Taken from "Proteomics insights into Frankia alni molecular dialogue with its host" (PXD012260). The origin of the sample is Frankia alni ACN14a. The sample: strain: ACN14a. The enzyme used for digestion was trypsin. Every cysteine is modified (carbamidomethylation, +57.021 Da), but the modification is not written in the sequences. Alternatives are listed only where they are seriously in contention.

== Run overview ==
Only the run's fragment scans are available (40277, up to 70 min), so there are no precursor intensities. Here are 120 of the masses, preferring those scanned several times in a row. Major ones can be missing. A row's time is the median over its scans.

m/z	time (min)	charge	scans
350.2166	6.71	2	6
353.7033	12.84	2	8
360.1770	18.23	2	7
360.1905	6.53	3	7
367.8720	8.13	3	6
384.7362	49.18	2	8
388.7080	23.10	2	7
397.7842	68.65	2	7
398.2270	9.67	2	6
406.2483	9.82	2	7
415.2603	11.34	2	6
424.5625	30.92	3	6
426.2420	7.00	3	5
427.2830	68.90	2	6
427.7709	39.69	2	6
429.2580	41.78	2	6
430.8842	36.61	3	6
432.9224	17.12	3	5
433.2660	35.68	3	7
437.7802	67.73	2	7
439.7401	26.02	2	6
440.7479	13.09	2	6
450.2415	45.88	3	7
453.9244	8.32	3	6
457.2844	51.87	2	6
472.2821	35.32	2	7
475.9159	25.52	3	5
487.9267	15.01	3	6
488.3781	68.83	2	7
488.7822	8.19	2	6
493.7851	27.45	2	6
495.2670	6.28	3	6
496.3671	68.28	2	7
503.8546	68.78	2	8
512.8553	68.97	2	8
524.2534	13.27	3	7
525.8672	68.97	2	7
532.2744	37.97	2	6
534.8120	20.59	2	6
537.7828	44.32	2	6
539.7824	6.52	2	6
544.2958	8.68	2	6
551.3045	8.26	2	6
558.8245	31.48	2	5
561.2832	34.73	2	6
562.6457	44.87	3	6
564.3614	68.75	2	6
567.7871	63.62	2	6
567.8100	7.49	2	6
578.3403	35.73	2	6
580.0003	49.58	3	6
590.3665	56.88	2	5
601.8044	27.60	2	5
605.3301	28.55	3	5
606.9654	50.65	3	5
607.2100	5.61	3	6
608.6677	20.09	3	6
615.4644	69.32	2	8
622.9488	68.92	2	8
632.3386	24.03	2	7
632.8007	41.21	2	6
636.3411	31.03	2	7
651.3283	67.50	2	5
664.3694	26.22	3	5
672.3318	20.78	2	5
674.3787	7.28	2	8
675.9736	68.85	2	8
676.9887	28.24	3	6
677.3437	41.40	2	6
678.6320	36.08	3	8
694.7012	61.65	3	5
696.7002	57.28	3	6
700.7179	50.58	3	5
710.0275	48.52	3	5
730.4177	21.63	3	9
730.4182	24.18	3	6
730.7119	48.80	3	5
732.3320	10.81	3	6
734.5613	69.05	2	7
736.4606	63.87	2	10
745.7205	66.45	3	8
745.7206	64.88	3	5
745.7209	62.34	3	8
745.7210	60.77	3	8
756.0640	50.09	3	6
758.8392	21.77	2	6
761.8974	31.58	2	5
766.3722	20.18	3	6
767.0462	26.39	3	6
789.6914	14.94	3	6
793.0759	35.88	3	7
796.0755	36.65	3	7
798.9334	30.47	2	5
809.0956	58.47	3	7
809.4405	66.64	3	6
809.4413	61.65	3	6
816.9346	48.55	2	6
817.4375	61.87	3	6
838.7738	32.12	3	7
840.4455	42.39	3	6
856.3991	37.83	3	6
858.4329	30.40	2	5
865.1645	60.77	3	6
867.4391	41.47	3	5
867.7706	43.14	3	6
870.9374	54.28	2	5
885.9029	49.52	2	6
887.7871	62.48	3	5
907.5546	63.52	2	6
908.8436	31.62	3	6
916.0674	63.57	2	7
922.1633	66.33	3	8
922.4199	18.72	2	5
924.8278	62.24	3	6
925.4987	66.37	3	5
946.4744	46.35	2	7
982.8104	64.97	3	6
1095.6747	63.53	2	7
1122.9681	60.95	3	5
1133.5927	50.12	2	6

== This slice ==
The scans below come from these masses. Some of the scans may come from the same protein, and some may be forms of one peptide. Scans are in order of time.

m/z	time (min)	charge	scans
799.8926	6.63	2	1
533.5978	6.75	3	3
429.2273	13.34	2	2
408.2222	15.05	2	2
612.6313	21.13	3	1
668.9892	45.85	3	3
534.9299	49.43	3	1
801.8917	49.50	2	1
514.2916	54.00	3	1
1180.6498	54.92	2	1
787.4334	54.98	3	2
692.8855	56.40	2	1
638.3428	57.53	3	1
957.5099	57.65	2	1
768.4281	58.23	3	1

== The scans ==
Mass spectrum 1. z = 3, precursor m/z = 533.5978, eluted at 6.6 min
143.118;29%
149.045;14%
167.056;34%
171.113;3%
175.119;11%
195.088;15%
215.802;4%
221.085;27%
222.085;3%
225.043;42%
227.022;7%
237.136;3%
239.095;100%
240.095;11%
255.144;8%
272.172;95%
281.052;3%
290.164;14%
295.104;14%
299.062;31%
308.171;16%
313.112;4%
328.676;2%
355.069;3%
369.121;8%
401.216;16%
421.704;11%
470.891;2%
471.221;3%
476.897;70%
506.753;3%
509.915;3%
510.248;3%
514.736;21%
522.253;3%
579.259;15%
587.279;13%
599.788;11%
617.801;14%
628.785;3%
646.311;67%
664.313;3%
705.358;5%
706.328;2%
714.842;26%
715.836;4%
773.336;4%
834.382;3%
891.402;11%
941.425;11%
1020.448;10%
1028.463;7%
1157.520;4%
Suggested sequence: AVHGHRPAADADEPR (confident)
From: Uncharacterized protein (FRAAL1241, Q0RRB8)
Peak annotations: y1 at 175.119 | y2 at 272.172 | y3 at 401.216 | y5 at 587.279 | y7 at 773.336 | y9 at 941.425 | y9++ at 471.221 | y11++ at 617.801 | y12++ at 646.311 | y13++ at 714.842 | y13+++ at 476.897 | y14+++ at 509.915 | b2 at 171.113 | b3 at 308.171 | b10++ at 506.753 | b12++ at 599.788 | b13++ at 664.313 | y2-NH3 at 255.144 | y13-NH3++ at 706.328 | b3-H2O at 290.164 | a2 at 143.118 | int(HG) at 195.088 | int(VH) at 237.136 | y14+++ M+1 at 510.248

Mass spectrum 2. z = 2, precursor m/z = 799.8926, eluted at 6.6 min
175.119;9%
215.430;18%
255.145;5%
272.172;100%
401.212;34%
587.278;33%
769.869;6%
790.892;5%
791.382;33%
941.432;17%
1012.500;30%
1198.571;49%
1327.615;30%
The same neutral mass as scan 1, in a different charge state and at about the same time. Recurring here: that scan's y1, y2, y3, y5 and y9.
Suggested sequence: AVHGHRPAADADEPR (fairly confident)
From: Uncharacterized protein (FRAAL1241, Q0RRB8)
Peak annotations: y1 at 175.119 | y2 at 272.172 | y3 at 401.212 | y5 at 587.278 | y9 at 941.432 | b10 at 1012.500 | b12 at 1198.571 | b13 at 1327.615 | y2-NH3 at 255.145 | parent-H2O++ at 790.892 | parent-NH3++ at 791.382

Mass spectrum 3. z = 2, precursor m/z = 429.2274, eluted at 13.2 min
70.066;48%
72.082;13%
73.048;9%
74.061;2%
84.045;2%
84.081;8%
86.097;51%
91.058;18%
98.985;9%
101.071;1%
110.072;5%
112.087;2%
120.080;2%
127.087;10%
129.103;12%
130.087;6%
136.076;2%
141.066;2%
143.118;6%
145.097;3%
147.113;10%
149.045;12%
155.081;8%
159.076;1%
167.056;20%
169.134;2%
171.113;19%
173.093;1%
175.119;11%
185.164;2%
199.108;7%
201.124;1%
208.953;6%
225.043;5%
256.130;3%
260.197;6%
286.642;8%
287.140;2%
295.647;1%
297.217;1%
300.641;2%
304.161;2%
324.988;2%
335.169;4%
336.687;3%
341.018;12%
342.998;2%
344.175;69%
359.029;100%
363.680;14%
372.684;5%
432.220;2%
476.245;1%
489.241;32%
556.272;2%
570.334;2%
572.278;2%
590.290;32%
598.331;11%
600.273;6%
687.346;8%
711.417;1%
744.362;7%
Suggested sequence: LGPTGQER (confident)
From: Uncharacterized protein (FRAAL1241, Q0RRB8)
Peak annotations: y1 at 175.119 | y2 at 304.161 | y3 at 432.220 | y4 at 489.241 | y5 at 590.290 | y5++ at 295.647 | y6 at 687.346 | y6++ at 344.175 | y7 at 744.362 | y7++ at 372.684 | b2 at 171.113 | y5-H2O at 572.278 | y5-H2O++ at 286.642 | y6-H2O++ at 335.169 | y7-H2O++ at 363.680 | a2 at 143.118 | int(GP-CO) at 127.087 | int(TG-H2O) at 141.066 | int(GP) at 155.081 | int(TG) at 159.076 | int(PT) at 199.108 | int(GPT) at 256.130 | P immonium at 70.066 | T immonium at 74.061 | E-H2O immonium at 84.045 | L/I immonium at 86.097 | Q immonium at 101.071 | R-NH3 immonium at 112.087

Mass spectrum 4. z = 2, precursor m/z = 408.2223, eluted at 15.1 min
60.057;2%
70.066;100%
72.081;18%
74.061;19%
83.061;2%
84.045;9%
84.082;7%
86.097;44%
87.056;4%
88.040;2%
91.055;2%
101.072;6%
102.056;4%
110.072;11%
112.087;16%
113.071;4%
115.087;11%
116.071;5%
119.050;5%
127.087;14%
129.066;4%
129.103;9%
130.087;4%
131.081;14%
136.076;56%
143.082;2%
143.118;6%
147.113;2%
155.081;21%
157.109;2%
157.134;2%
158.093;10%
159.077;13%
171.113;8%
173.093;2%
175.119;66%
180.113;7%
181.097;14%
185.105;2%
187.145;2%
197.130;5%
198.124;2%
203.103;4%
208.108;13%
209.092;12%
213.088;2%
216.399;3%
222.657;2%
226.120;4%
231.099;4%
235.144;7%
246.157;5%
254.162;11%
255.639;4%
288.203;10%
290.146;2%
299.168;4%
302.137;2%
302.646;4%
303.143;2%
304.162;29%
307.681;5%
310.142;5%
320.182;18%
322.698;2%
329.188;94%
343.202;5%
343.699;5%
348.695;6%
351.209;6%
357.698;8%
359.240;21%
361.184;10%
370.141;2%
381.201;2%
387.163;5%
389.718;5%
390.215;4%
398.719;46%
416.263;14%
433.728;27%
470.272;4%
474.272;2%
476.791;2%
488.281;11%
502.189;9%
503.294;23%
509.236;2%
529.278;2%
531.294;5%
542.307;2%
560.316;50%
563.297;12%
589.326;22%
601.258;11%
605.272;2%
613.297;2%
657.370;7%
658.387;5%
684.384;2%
Suggested sequence: TGPGSGLAR (confident)
From: Uncharacterized protein (FRAAL1241, Q0RRB8)
Peak annotations: y1 at 175.119 | y2 at 246.157 | y3 at 359.240 | y4 at 416.263 | y5 at 503.294 | y6 at 560.316 | y7 at 657.370 | y7++ at 329.188 | y8++ at 357.698 | b2 at 159.077 | y1-H2O at 157.109 | y1-NH3 at 158.093 | y6-H2O at 542.307 | y7-H2O++ at 320.182 | y8-H2O++ at 348.695 | a1 at 74.061 | a2 at 131.081 | int(GP-CO) at 127.087 | int(GL-CO) at 143.118 | int(GP) at 155.081 | int(GL) at 171.113 | P immonium at 70.066 | L/I immonium at 86.097 | R-NH3 immonium at 112.087

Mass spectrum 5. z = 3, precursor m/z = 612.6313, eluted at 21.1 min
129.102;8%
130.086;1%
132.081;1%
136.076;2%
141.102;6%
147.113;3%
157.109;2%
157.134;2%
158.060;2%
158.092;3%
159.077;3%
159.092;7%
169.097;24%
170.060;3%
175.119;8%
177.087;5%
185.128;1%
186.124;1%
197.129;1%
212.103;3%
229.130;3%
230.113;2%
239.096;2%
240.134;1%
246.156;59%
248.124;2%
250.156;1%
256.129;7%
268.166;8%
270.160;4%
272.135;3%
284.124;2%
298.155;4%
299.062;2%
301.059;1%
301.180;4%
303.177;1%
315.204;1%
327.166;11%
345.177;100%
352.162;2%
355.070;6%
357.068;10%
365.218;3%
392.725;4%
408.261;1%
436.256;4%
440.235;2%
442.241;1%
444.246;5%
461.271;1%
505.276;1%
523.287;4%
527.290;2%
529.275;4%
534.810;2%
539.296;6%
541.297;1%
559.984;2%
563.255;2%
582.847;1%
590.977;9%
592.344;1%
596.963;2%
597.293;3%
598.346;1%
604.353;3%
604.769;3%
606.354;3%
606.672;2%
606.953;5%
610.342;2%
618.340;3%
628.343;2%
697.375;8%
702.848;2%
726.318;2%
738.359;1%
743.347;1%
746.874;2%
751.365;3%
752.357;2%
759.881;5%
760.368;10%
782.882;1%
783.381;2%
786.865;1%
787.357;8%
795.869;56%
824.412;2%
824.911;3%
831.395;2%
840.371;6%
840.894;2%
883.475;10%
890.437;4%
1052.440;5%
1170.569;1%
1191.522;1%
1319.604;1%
Suggested sequence: RDQYYNPDRVPADAR (confident)
From: Uncharacterized protein (FRAAL1241, Q0RRB8)
Peak annotations: y1 at 175.119 | y2 at 246.156 | y5 at 529.275 | y6 at 628.343 | y7++ at 392.725 | y13++ at 782.882 | b2 at 272.135 | b4 at 563.255 | b5 at 726.318 | b6 at 840.371 | b8 at 1052.440 | b9++ at 604.769 | b11++ at 702.848 | b12++ at 738.359 | b13++ at 795.869 | b14++ at 831.395 | y1-H2O at 157.109 | y1-NH3 at 158.092 | y2-NH3 at 229.130 | y6-H2O at 610.342 | b9-NH3 at 1191.522 | b13-H2O++ at 786.865 | b13-NH3++ at 787.357 | parent-NH3+++ at 606.953 | int(VPA) at 268.166 | int(PAD) at 284.124 | Y immonium at 136.076 | y13++ M+1 at 783.381
Further peaks fit a co-eluting peptide: ATGLSVSAVHQR/2 at m/z 613.34, with b3 at 230.113 | y2 at 303.177 | y3 at 440.235 | y6 at 697.375 | y8 at 883.475

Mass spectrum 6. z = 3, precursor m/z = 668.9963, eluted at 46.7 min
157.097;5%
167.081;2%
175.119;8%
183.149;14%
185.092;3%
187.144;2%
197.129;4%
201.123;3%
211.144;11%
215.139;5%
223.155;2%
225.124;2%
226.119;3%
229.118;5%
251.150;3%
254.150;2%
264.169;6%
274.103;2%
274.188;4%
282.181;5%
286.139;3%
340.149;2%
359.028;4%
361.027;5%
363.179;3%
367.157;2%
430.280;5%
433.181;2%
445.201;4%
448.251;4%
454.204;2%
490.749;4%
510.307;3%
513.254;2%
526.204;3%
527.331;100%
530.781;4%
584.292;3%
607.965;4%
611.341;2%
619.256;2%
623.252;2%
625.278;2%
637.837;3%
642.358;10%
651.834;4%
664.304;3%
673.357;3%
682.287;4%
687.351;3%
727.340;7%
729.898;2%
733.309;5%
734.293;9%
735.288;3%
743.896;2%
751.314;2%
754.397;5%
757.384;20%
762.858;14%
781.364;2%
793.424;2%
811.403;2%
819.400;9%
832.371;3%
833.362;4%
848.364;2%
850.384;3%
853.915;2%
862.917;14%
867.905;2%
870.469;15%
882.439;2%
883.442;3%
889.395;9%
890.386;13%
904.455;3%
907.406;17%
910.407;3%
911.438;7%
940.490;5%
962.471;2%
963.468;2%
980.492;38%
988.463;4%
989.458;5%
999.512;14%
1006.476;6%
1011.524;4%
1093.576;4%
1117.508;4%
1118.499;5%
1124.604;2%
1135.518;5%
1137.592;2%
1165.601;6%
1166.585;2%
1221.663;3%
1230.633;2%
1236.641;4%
Suggested sequence: QPHSWDVGVEIDDPGVVR (confident)
From: Uncharacterized protein (FRAAL1241, Q0RRB8)
Peak annotations: y1 at 175.119 | y2 at 274.188 | y4 at 430.280 | y5 at 527.331 | y5++ at 264.169 | y6 at 642.358 | y7 at 757.384 | y8 at 870.469 | y9 at 999.512 | b2 at 226.119 | b3 at 363.179 | b6 at 751.314 | b7 at 850.384 | b8 at 907.406 | b8++ at 454.204 | b9 at 1006.476 | b10 at 1135.518 | y5-NH3 at 510.307 | y11-H2O at 1137.592 | b4-NH3 at 433.181 | b6-H2O at 733.309 | b6-NH3 at 734.293 | b6-H2O++ at 367.157 | b7-H2O at 832.371 | b7-NH3 at 833.362 | b8-H2O at 889.395 | b8-NH3 at 890.386 | b8-H2O++ at 445.201 | b9-H2O at 988.463 | b10-H2O at 1117.508 | b10-NH3 at 1118.499 | int(VG) at 157.097 | int(VE-CO) at 201.123 | int(VE) at 229.118 | int(PGV) at 254.150 | int(GVE) at 286.139 | int(HSWD) at 526.204

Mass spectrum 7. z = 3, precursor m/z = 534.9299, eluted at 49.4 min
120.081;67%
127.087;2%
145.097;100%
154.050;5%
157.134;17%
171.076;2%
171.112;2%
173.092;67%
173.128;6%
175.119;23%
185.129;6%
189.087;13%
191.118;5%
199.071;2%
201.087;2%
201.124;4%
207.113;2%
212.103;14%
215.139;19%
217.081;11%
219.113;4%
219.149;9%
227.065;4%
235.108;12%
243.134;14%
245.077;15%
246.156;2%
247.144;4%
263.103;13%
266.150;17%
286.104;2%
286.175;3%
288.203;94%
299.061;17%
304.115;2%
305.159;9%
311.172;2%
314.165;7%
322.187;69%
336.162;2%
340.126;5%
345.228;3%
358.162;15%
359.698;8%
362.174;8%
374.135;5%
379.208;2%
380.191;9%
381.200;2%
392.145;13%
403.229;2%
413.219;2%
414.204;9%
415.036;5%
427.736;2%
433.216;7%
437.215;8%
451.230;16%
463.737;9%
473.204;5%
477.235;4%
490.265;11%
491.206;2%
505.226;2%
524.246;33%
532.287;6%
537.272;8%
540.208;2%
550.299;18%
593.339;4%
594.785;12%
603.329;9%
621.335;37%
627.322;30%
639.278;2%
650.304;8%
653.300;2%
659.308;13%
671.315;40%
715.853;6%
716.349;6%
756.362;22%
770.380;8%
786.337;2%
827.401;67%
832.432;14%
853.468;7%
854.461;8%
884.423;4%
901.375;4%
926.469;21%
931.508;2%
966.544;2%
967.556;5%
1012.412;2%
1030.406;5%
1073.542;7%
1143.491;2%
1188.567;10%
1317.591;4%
Suggested sequence: TAIEDFVAEHSDLR (confident)
From: Uncharacterized protein (FRAAL1241, Q0RRB8)
Peak annotations: y1 at 175.119 | y2 at 288.203 | y3 at 403.229 | y4 at 490.265 | y5 at 627.322 | y5++ at 314.165 | y6 at 756.362 | y7 at 827.401 | y7++ at 414.204 | y8 at 926.469 | y8++ at 463.737 | y9 at 1073.542 | y9++ at 537.272 | y10 at 1188.567 | y10++ at 594.785 | y11++ at 659.308 | y12++ at 715.853 | b2 at 173.092 | b3 at 286.175 | y5-H2O++ at 305.159 | y11-H2O++ at 650.304 | a2 at 145.097 | int(AI-CO) at 157.134 | int(VA) at 171.112 | int(AI) at 185.129 | int(AE) at 201.087 | int(ED-CO) at 217.081 | int(FV-CO) at 219.149 | int(ED-H2O) at 227.065 | int(DF-CO) at 235.108 | int(ED) at 245.077 | int(FV) at 247.144 | int(DF) at 263.103 | int(HSD) at 340.126 | int(IED) at 358.162 | int(DFV) at 362.174 | int(EDF-H2O) at 374.135 | int(EDF) at 392.145 | int(IEDF) at 505.226 | F immonium at 120.081 | y12++ M+1 at 716.349
Further peaks fit a co-eluting peptide: ELHAVAPNVFSDFR/3 at m/z 534.60, with b2 at 243.134 | y2 at 322.187 | b3 at 380.191 | y3 at 437.215 | b4 at 451.230 | y4 at 524.246 | b5 at 550.299 | b6 at 621.335 | y5 at 671.315 | y6 at 770.380 | b8 at 832.432 | y7 at 884.423

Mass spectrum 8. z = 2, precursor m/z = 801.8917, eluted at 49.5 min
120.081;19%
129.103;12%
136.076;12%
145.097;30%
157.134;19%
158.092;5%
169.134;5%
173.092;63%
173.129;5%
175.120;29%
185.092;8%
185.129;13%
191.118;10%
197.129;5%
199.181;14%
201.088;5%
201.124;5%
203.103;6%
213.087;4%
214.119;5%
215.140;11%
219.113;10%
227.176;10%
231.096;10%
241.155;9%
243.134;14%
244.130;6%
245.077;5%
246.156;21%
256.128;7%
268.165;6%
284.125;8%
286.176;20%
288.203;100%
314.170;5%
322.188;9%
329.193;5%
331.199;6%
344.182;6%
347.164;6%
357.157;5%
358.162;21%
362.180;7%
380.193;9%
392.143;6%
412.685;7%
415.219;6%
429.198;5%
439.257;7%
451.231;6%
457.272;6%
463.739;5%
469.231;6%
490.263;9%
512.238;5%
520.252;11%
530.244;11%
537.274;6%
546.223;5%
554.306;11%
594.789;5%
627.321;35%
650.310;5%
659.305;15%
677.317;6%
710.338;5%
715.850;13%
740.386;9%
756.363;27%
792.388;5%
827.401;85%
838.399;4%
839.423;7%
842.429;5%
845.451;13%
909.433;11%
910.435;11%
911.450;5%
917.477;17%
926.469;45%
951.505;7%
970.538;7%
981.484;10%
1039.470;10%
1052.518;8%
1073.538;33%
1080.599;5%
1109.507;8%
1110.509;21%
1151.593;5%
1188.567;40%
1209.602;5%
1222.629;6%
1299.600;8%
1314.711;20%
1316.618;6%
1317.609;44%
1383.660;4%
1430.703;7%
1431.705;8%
Same neutral mass as scan 7, in a different charge state and at about the same time. Recurring here: scan 7's y8, y8++, y9, y9++, y10, y10++, y11++ and y12++.
Suggested sequence: TAIEDFVAEHSDLR (confident)
From: Uncharacterized protein (FRAAL1241, Q0RRB8)
Peak annotations: y1 at 175.120 | y2 at 288.203 | y4 at 490.263 | y5 at 627.321 | y6 at 756.363 | y7 at 827.401 | y8 at 926.469 | y8++ at 463.739 | y9 at 1073.538 | y9++ at 537.274 | y10 at 1188.567 | y10++ at 594.789 | y11 at 1317.609 | y11++ at 659.305 | y12 at 1430.703 | y12++ at 715.850 | b2 at 173.092 | b3 at 286.176 | b4 at 415.219 | b5 at 530.244 | b6 at 677.317 | y1-NH3 at 158.092 | y11-H2O at 1299.600 | b3-H2O at 268.165 | b5-H2O at 512.238 | a2 at 145.097 | int(AI-CO) at 157.134 | int(AI) at 185.129 | int(AE) at 201.088 | int(IE-CO) at 215.140 | int(IE) at 243.134 | int(ED) at 245.077 | int(AIE) at 314.170 | int(IED) at 358.162 | int(EDF) at 392.143 | int(AIED) at 429.198 | F immonium at 120.081 | y12 M+1 at 1431.705

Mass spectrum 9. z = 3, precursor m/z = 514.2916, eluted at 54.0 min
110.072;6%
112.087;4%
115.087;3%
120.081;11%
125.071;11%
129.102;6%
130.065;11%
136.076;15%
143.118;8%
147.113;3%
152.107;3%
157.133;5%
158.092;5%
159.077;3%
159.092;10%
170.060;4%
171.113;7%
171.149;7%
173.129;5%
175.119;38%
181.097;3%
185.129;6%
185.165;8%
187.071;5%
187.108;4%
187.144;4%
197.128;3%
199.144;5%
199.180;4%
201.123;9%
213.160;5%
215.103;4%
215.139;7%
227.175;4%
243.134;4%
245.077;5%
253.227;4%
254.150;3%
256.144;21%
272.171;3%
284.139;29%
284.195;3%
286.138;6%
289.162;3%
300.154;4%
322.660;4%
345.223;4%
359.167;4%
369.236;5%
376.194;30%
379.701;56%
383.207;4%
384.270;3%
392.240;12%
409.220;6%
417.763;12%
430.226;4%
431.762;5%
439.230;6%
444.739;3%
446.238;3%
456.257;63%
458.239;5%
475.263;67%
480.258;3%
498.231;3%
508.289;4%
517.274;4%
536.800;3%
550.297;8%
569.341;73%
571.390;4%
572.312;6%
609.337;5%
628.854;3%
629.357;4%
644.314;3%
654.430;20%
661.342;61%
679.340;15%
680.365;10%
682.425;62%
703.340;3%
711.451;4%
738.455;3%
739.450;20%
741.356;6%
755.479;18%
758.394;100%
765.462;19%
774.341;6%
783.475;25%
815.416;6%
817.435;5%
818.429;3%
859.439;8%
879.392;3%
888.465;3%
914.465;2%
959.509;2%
Suggested sequence: RIADLLTPWVSNR (confident)
From: Uncharacterized protein (FRAAL1241, Q0RRB8)
Peak annotations: y1 at 175.119 | y2 at 289.162 | y3 at 376.194 | y4 at 475.263 | y5 at 661.342 | y6 at 758.394 | y6++ at 379.701 | y7 at 859.439 | y7++ at 430.226 | b4 at 456.257 | b5 at 569.341 | b6 at 682.425 | b7 at 783.475 | b7++ at 392.240 | y1-NH3 at 158.092 | y3-NH3 at 359.167 | y4-NH3 at 458.239 | y5-NH3 at 644.314 | y5-NH3++ at 322.660 | b4-NH3 at 439.230 | b7-H2O at 765.462 | b8-H2O++ at 431.762 | a6 at 654.430 | a7 at 755.479 | parent-H2O+++ at 508.289 | int(IA-CO) at 157.133 | int(AD-CO) at 159.077 | int(IA) at 185.129 | int(AD) at 187.071 | int(VS) at 187.108 | int(LT-CO) at 187.144 | int(LT-H2O) at 197.128 | int(LL-CO) at 199.180 | int(LT) at 215.139 | int(LL) at 227.175 | int(PW-CO) at 256.144 | int(PW) at 284.139 | int(IAD) at 300.154 | int(PWV) at 383.207 | R-NH3 immonium at 112.087 | W immonium at 159.092

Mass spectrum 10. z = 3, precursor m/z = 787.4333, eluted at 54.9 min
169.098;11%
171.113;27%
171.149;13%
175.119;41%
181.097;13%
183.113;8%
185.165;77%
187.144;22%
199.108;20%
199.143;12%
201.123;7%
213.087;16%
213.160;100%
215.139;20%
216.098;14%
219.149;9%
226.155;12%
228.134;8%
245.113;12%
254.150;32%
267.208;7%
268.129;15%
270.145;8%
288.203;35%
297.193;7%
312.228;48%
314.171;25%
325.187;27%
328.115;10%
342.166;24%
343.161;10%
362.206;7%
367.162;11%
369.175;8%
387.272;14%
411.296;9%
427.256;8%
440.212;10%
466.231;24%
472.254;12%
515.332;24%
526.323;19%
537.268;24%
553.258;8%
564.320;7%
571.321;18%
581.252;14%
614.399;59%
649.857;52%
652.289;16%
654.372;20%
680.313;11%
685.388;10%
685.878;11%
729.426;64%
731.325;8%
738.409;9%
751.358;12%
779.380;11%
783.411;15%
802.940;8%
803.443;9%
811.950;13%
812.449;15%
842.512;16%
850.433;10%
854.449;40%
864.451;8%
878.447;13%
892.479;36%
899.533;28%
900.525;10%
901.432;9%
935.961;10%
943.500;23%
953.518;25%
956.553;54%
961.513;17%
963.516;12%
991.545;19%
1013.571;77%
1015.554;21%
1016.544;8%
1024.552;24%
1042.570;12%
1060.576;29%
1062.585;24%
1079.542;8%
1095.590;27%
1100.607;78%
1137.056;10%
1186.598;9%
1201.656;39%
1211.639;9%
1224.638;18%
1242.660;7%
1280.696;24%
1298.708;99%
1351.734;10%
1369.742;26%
Suggested sequence: LVVVDPDPGVAPTSGGGLDVQVIR (confident)
From: Uncharacterized protein (FRAAL1241, Q0RRB8)
Peak annotations: y1 at 175.119 | y2 at 288.203 | y3 at 387.272 | y4 at 515.332 | y5 at 614.399 | y6 at 729.426 | y7 at 842.512 | y8 at 899.533 | y9 at 956.553 | y10 at 1013.571 | y11 at 1100.607 | y12 at 1201.656 | y13 at 1298.708 | y13++ at 649.857 | y14 at 1369.742 | y17++ at 811.950 | b2 at 213.160 | b3 at 312.228 | b4 at 411.296 | b5 at 526.323 | b7 at 738.409 | b9 at 892.479 | b10 at 991.545 | b11 at 1062.585 | y13-H2O at 1280.696 | y14-H2O at 1351.734 | y17-H2O++ at 802.940 | a2 at 185.165 | int(AP) at 169.098 | int(VA) at 171.113 | int(VV-CO) at 171.149 | int(PT-H2O) at 181.097 | int(PT) at 199.108 | int(VV) at 199.143 | int(DP) at 213.087 | int(VQ) at 228.134 | int(PGV) at 254.150 | int(APT) at 270.145 | int(VVD) at 314.171 | int(PGVA) at 325.187 | int(DPD) at 328.115 | int(DVQ) at 343.161 | int(PDPG) at 367.162 | int(DPGV) at 369.175 | int(PDPGV) at 466.231 | int(PDPGVA) at 537.268 | y17-H2O++ M+1 at 803.443 | y17++ M+1 at 812.449

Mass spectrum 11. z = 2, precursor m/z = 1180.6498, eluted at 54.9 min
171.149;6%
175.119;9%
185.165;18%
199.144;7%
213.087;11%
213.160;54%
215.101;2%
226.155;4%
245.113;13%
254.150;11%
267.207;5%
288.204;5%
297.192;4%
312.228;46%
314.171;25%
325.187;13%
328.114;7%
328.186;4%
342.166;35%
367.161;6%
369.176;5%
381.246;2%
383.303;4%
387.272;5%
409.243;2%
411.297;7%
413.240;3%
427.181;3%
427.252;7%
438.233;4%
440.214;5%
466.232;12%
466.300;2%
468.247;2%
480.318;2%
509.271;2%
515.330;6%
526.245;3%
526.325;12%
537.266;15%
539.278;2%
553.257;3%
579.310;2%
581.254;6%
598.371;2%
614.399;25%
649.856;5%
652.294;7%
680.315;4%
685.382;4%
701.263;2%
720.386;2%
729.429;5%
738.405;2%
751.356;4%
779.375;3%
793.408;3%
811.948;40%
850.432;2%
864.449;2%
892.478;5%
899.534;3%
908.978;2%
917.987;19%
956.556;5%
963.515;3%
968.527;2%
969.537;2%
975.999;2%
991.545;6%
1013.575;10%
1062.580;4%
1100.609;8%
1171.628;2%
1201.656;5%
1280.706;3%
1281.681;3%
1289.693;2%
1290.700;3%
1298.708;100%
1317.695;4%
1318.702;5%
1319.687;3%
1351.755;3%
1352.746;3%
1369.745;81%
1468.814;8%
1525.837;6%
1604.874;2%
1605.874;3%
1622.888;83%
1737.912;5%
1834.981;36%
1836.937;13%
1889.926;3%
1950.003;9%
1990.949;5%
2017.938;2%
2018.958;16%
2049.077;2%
Same neutral mass as scan 10, in a different charge state and at about the same time. Recurring here: that scan's y9, y10, y11, y12, y13, y13++, y14 and y17++.
Suggested sequence: LVVVDPDPGVAPTSGGGLDVQVIR (confident)
From: Uncharacterized protein (FRAAL1241, Q0RRB8)
Peak annotations: y1 at 175.119 | y2 at 288.204 | y3 at 387.272 | y4 at 515.330 | y5 at 614.399 | y6 at 729.429 | y8 at 899.534 | y9 at 956.556 | y10 at 1013.575 | y11 at 1100.609 | y12 at 1201.656 | y13 at 1298.708 | y13++ at 649.856 | y14 at 1369.745 | y14++ at 685.382 | y15 at 1468.814 | y16 at 1525.837 | y17 at 1622.888 | y17++ at 811.948 | y18 at 1737.912 | y19 at 1834.981 | y19++ at 917.987 | y20 at 1950.003 | y21 at 2049.077 | b2 at 213.160 | b3 at 312.228 | b4 at 411.297 | b5 at 526.325 | b7 at 738.405 | b9 at 892.478 | b10 at 991.545 | b11 at 1062.580 | y13-H2O at 1280.706 | y13-NH3 at 1281.681 | y17-H2O at 1604.874 | y17-NH3 at 1605.874 | y19-H2O++ at 908.978 | a2 at 185.165 | a4 at 383.303 | int(VV-CO) at 171.149 | int(VV) at 199.144 | int(DP) at 213.087 | int(PGV) at 254.150 | int(VVD) at 314.171 | int(PGVA) at 325.187 | int(DPD) at 328.114 | int(LDV) at 328.186 | int(PDPG) at 367.161 | int(DPGV) at 369.176 | int(VVVD) at 413.240 | int(VDPD) at 427.181 | int(PDPGV) at 466.232 | int(PDPGVA) at 537.266

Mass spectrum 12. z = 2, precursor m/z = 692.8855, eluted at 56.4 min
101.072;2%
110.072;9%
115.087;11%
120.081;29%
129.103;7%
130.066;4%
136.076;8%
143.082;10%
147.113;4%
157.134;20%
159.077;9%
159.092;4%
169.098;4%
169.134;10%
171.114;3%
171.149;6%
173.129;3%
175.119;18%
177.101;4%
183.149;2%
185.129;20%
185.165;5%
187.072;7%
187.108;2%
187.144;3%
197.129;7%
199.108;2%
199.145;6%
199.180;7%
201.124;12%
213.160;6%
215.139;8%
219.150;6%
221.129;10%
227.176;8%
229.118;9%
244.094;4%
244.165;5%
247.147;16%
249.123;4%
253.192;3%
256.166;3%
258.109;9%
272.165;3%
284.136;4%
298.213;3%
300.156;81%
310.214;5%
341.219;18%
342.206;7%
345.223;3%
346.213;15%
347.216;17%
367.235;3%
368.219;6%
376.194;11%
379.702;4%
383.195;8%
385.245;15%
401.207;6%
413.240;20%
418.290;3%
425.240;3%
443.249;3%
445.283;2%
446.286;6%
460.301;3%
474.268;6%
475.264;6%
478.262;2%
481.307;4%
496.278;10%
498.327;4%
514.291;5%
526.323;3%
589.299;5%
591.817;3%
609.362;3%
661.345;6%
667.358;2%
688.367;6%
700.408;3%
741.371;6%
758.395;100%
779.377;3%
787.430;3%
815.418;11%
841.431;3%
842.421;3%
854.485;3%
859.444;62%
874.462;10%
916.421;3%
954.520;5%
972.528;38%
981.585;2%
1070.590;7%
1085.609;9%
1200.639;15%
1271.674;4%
Compared with scan 9, this peptide measures about 156.10 Da lighter. Recurring here: that scan's y1, y3, y4, y5, y6, y6++ and y7. Moved by the same mass: scan 9's b4 to 300.156 (b3 here), b5 to 413.240 (b4 here), b6 to 526.323 (b5 here).
Suggested sequence: IADLLTPWVSNR (confident)
From: Uncharacterized protein (FRAAL1241, Q0RRB8)
Peak annotations: y1 at 175.119 | y3 at 376.194 | y4 at 475.264 | y5 at 661.345 | y6 at 758.395 | y6++ at 379.702 | y7 at 859.444 | y8 at 972.528 | y9 at 1085.609 | y10 at 1200.639 | y11 at 1271.674 | b2 at 185.129 | b3 at 300.156 | b4 at 413.240 | b5 at 526.323 | y6-NH3 at 741.371 | y7-H2O at 841.431 | y7-NH3 at 842.421 | y8-H2O at 954.520 | y10-H2O++ at 591.817 | b6-H2O at 609.362 | a2 at 157.134 | a4 at 385.245 | a5 at 498.327 | int(AD-CO) at 159.077 | int(VS-H2O) at 169.098 | int(TP-CO) at 171.114 | int(AD) at 187.072 | int(VS) at 187.108 | int(LT-CO) at 187.144 | int(LT-H2O) at 197.129 | int(TP) at 199.108 | int(LL-CO) at 199.180 | int(DL-CO) at 201.124 | int(LT) at 215.139 | int(LL) at 227.176 | int(DL) at 229.118 | int(DLL) at 342.206 | int(DLLT) at 443.249 | W immonium at 159.092
Further peaks fit a co-eluting peptide: YDTTLGTLAAPVSVVDEGIR/3 at m/z 693.03, with y3 at 345.223 | y4 at 474.268 | y5 at 589.299 | y6 at 688.367 | y7 at 787.430 | y8 at 874.462 | y10 at 1070.590

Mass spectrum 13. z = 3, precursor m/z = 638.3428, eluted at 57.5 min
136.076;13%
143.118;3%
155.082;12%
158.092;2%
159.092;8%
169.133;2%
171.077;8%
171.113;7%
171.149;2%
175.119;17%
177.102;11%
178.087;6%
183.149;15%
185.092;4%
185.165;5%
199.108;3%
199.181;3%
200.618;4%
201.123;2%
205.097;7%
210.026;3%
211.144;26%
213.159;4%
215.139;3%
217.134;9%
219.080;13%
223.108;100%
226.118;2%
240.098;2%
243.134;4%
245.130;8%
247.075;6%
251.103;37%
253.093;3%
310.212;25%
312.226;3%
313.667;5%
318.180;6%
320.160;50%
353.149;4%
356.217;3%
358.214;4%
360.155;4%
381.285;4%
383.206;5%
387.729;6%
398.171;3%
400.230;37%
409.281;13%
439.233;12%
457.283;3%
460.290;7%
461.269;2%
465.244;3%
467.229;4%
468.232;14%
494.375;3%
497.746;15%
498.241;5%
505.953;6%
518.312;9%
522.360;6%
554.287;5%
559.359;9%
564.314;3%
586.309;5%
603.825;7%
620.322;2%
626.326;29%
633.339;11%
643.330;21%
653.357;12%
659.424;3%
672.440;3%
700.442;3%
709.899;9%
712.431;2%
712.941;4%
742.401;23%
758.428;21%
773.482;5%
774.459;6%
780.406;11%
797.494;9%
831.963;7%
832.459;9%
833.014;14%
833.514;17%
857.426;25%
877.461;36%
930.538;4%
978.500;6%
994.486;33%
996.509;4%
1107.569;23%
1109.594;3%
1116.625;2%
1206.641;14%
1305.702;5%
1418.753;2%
Suggested sequence: SYFPLVVLHDVGWPAGR (confident)
From: Uncharacterized protein (FRAAL1241, Q0RRB8)
Peak annotations: y1 at 175.119 | y4 at 400.230 | y4++ at 200.618 | y5 at 586.309 | y6 at 643.330 | y7 at 742.401 | y8 at 857.426 | y9 at 994.486 | y9++ at 497.746 | y10 at 1107.569 | y10++ at 554.287 | y11 at 1206.641 | y11++ at 603.825 | y12 at 1305.702 | y12++ at 653.357 | y13++ at 709.899 | y14++ at 758.428 | y14+++ at 505.953 | y15++ at 831.963 | b2 at 251.103 | b3 at 398.171 | y1-NH3 at 158.092 | y4-NH3 at 383.206 | a2 at 223.108 | int(PL-CO) at 183.149 | int(LV-CO) at 185.165 | int(PL) at 211.144 | int(LV) at 213.159 | int(FP-CO) at 217.134 | int(PAG) at 226.118 | int(FP) at 245.130 | int(HD) at 253.093 | int(PLV) at 310.212 | int(LVV) at 312.226 | int(FPL) at 358.214 | int(PLVV) at 409.281 | int(FPLV) at 457.283 | int(VLHD) at 465.244 | int(PLVVLH) at 659.424 | Y immonium at 136.076 | W immonium at 159.092 | y15++ M+1 at 832.459

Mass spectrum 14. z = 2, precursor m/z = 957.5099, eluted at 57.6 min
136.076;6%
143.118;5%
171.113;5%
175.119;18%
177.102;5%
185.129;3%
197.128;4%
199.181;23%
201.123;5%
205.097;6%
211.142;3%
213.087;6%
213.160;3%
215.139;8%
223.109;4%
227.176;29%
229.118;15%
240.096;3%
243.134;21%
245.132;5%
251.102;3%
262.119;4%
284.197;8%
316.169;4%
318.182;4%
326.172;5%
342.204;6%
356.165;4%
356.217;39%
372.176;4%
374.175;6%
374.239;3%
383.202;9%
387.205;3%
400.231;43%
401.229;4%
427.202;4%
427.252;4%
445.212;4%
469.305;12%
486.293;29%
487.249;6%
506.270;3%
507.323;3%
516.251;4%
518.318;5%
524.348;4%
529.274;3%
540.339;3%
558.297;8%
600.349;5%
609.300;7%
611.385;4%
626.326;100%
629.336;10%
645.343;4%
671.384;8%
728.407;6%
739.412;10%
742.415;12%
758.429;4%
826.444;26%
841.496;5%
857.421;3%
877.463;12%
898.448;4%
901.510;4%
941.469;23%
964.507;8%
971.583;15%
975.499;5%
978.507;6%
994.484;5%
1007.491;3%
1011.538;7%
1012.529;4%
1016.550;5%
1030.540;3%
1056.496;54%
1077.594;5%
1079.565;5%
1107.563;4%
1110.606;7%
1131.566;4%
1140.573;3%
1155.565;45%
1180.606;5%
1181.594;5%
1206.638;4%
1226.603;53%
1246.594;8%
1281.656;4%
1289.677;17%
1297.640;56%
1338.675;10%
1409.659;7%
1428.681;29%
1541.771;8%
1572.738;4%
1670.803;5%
Suggested sequence: SYFPLVVLHDVGWPAGR at M+1 (tentative)
From: Uncharacterized protein (FRAAL1241, Q0RRB8), if the peptide is right
Peak annotations: y1 at 175.119 | y4 at 400.231 | y8 at 857.421 | y9 at 994.484 | y10 at 1107.563 | y11 at 1206.638 | y14++ at 758.429 | b2 at 251.102 | y4-NH3 at 383.202 | b8-H2O at 901.510 | a2 at 223.109 | Y immonium at 136.076

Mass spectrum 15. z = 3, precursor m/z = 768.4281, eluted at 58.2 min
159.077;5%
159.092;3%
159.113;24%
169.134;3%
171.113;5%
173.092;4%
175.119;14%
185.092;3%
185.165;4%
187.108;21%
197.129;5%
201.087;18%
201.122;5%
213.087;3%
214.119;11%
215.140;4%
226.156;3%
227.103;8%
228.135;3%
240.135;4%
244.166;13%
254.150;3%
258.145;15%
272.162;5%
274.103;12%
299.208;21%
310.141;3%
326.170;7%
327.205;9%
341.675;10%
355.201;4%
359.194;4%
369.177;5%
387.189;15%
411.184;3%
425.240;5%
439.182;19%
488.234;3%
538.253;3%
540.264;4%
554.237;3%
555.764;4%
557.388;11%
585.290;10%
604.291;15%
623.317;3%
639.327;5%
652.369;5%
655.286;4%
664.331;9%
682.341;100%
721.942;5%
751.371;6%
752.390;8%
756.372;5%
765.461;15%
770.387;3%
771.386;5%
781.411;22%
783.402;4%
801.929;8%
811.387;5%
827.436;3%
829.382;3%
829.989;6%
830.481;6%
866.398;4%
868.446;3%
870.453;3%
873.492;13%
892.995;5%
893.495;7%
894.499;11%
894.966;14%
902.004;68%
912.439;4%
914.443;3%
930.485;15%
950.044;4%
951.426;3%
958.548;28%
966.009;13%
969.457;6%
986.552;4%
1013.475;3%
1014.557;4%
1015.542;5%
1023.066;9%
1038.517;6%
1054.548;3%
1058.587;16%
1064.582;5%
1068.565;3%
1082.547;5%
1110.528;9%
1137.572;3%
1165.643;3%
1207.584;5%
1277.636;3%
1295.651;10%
Suggested sequence: SVAEIGSESGVTTSLLVDLLRR at M+1 (fairly confident)
From: Uncharacterized protein (FRAAL1241, Q0RRB8)
Peak annotations: y1 at 175.119 | y4 at 557.388 | y13++ at 721.942 | y14++ at 765.461 | y16++ at 873.492 | y17++ at 902.004 | y18++ at 958.548 | y19++ at 1023.066 | y20++ at 1058.587 | b2 at 187.108 | b3 at 258.145 | b4 at 387.189 | b21++ at 1064.582 | y17-H2O++ at 892.995 | y17-NH3++ at 893.495 | y18-NH3++ at 950.044 | y19-NH3++ at 1014.557 | b3-H2O at 240.135 | b4-H2O at 369.177 | a2 at 159.113 | a4 at 359.194 | int(GSE) at 274.103

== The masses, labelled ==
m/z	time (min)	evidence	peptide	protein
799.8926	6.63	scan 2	AVHGHRPAADADEPR	Uncharacterized protein (Q0RRB8)
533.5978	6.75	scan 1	AVHGHRPAADADEPR	Uncharacterized protein (Q0RRB8)
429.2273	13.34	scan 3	LGPTGQER	Uncharacterized protein (Q0RRB8)
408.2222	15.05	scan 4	TGPGSGLAR	Uncharacterized protein (Q0RRB8)
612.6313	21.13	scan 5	RDQYYNPDRVPADAR	Uncharacterized protein (Q0RRB8)
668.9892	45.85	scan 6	QPHSWDVGVEIDDPGVVR	Uncharacterized protein (Q0RRB8)
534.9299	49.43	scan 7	TAIEDFVAEHSDLR	Uncharacterized protein (Q0RRB8)
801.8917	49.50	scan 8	TAIEDFVAEHSDLR	Uncharacterized protein (Q0RRB8)
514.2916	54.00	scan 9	RIADLLTPWVSNR	Uncharacterized protein (Q0RRB8)
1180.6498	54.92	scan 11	LVVVDPDPGVAPTSGGGLDVQVIR	Uncharacterized protein (Q0RRB8)
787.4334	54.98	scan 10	LVVVDPDPGVAPTSGGGLDVQVIR	Uncharacterized protein (Q0RRB8)
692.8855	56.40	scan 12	IADLLTPWVSNR	Uncharacterized protein (Q0RRB8)
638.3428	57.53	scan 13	SYFPLVVLHDVGWPAGR	Uncharacterized protein (Q0RRB8)
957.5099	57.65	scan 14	SYFPLVVLHDVGWPAGR at M+1 (uncertain)	Uncharacterized protein (Q0RRB8), if the peptide is right
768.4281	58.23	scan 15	SVAEIGSESGVTTSLLVDLLRR at M+1	Uncharacterized protein (Q0RRB8)

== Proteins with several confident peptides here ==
- Scans 1, 2, 3, 4, 5, 6, 7, 8, 9, 10, 11, 12, 13 and 15: 11 peptides of Uncharacterized protein (FRAAL1241, Q0RRB8). These scans cover residues 48-56, 98-119, 125-148, 192-241, 265-278, 301-313, 389-403 and 419-426 of its 468 residues. Scan 14 may belong here too.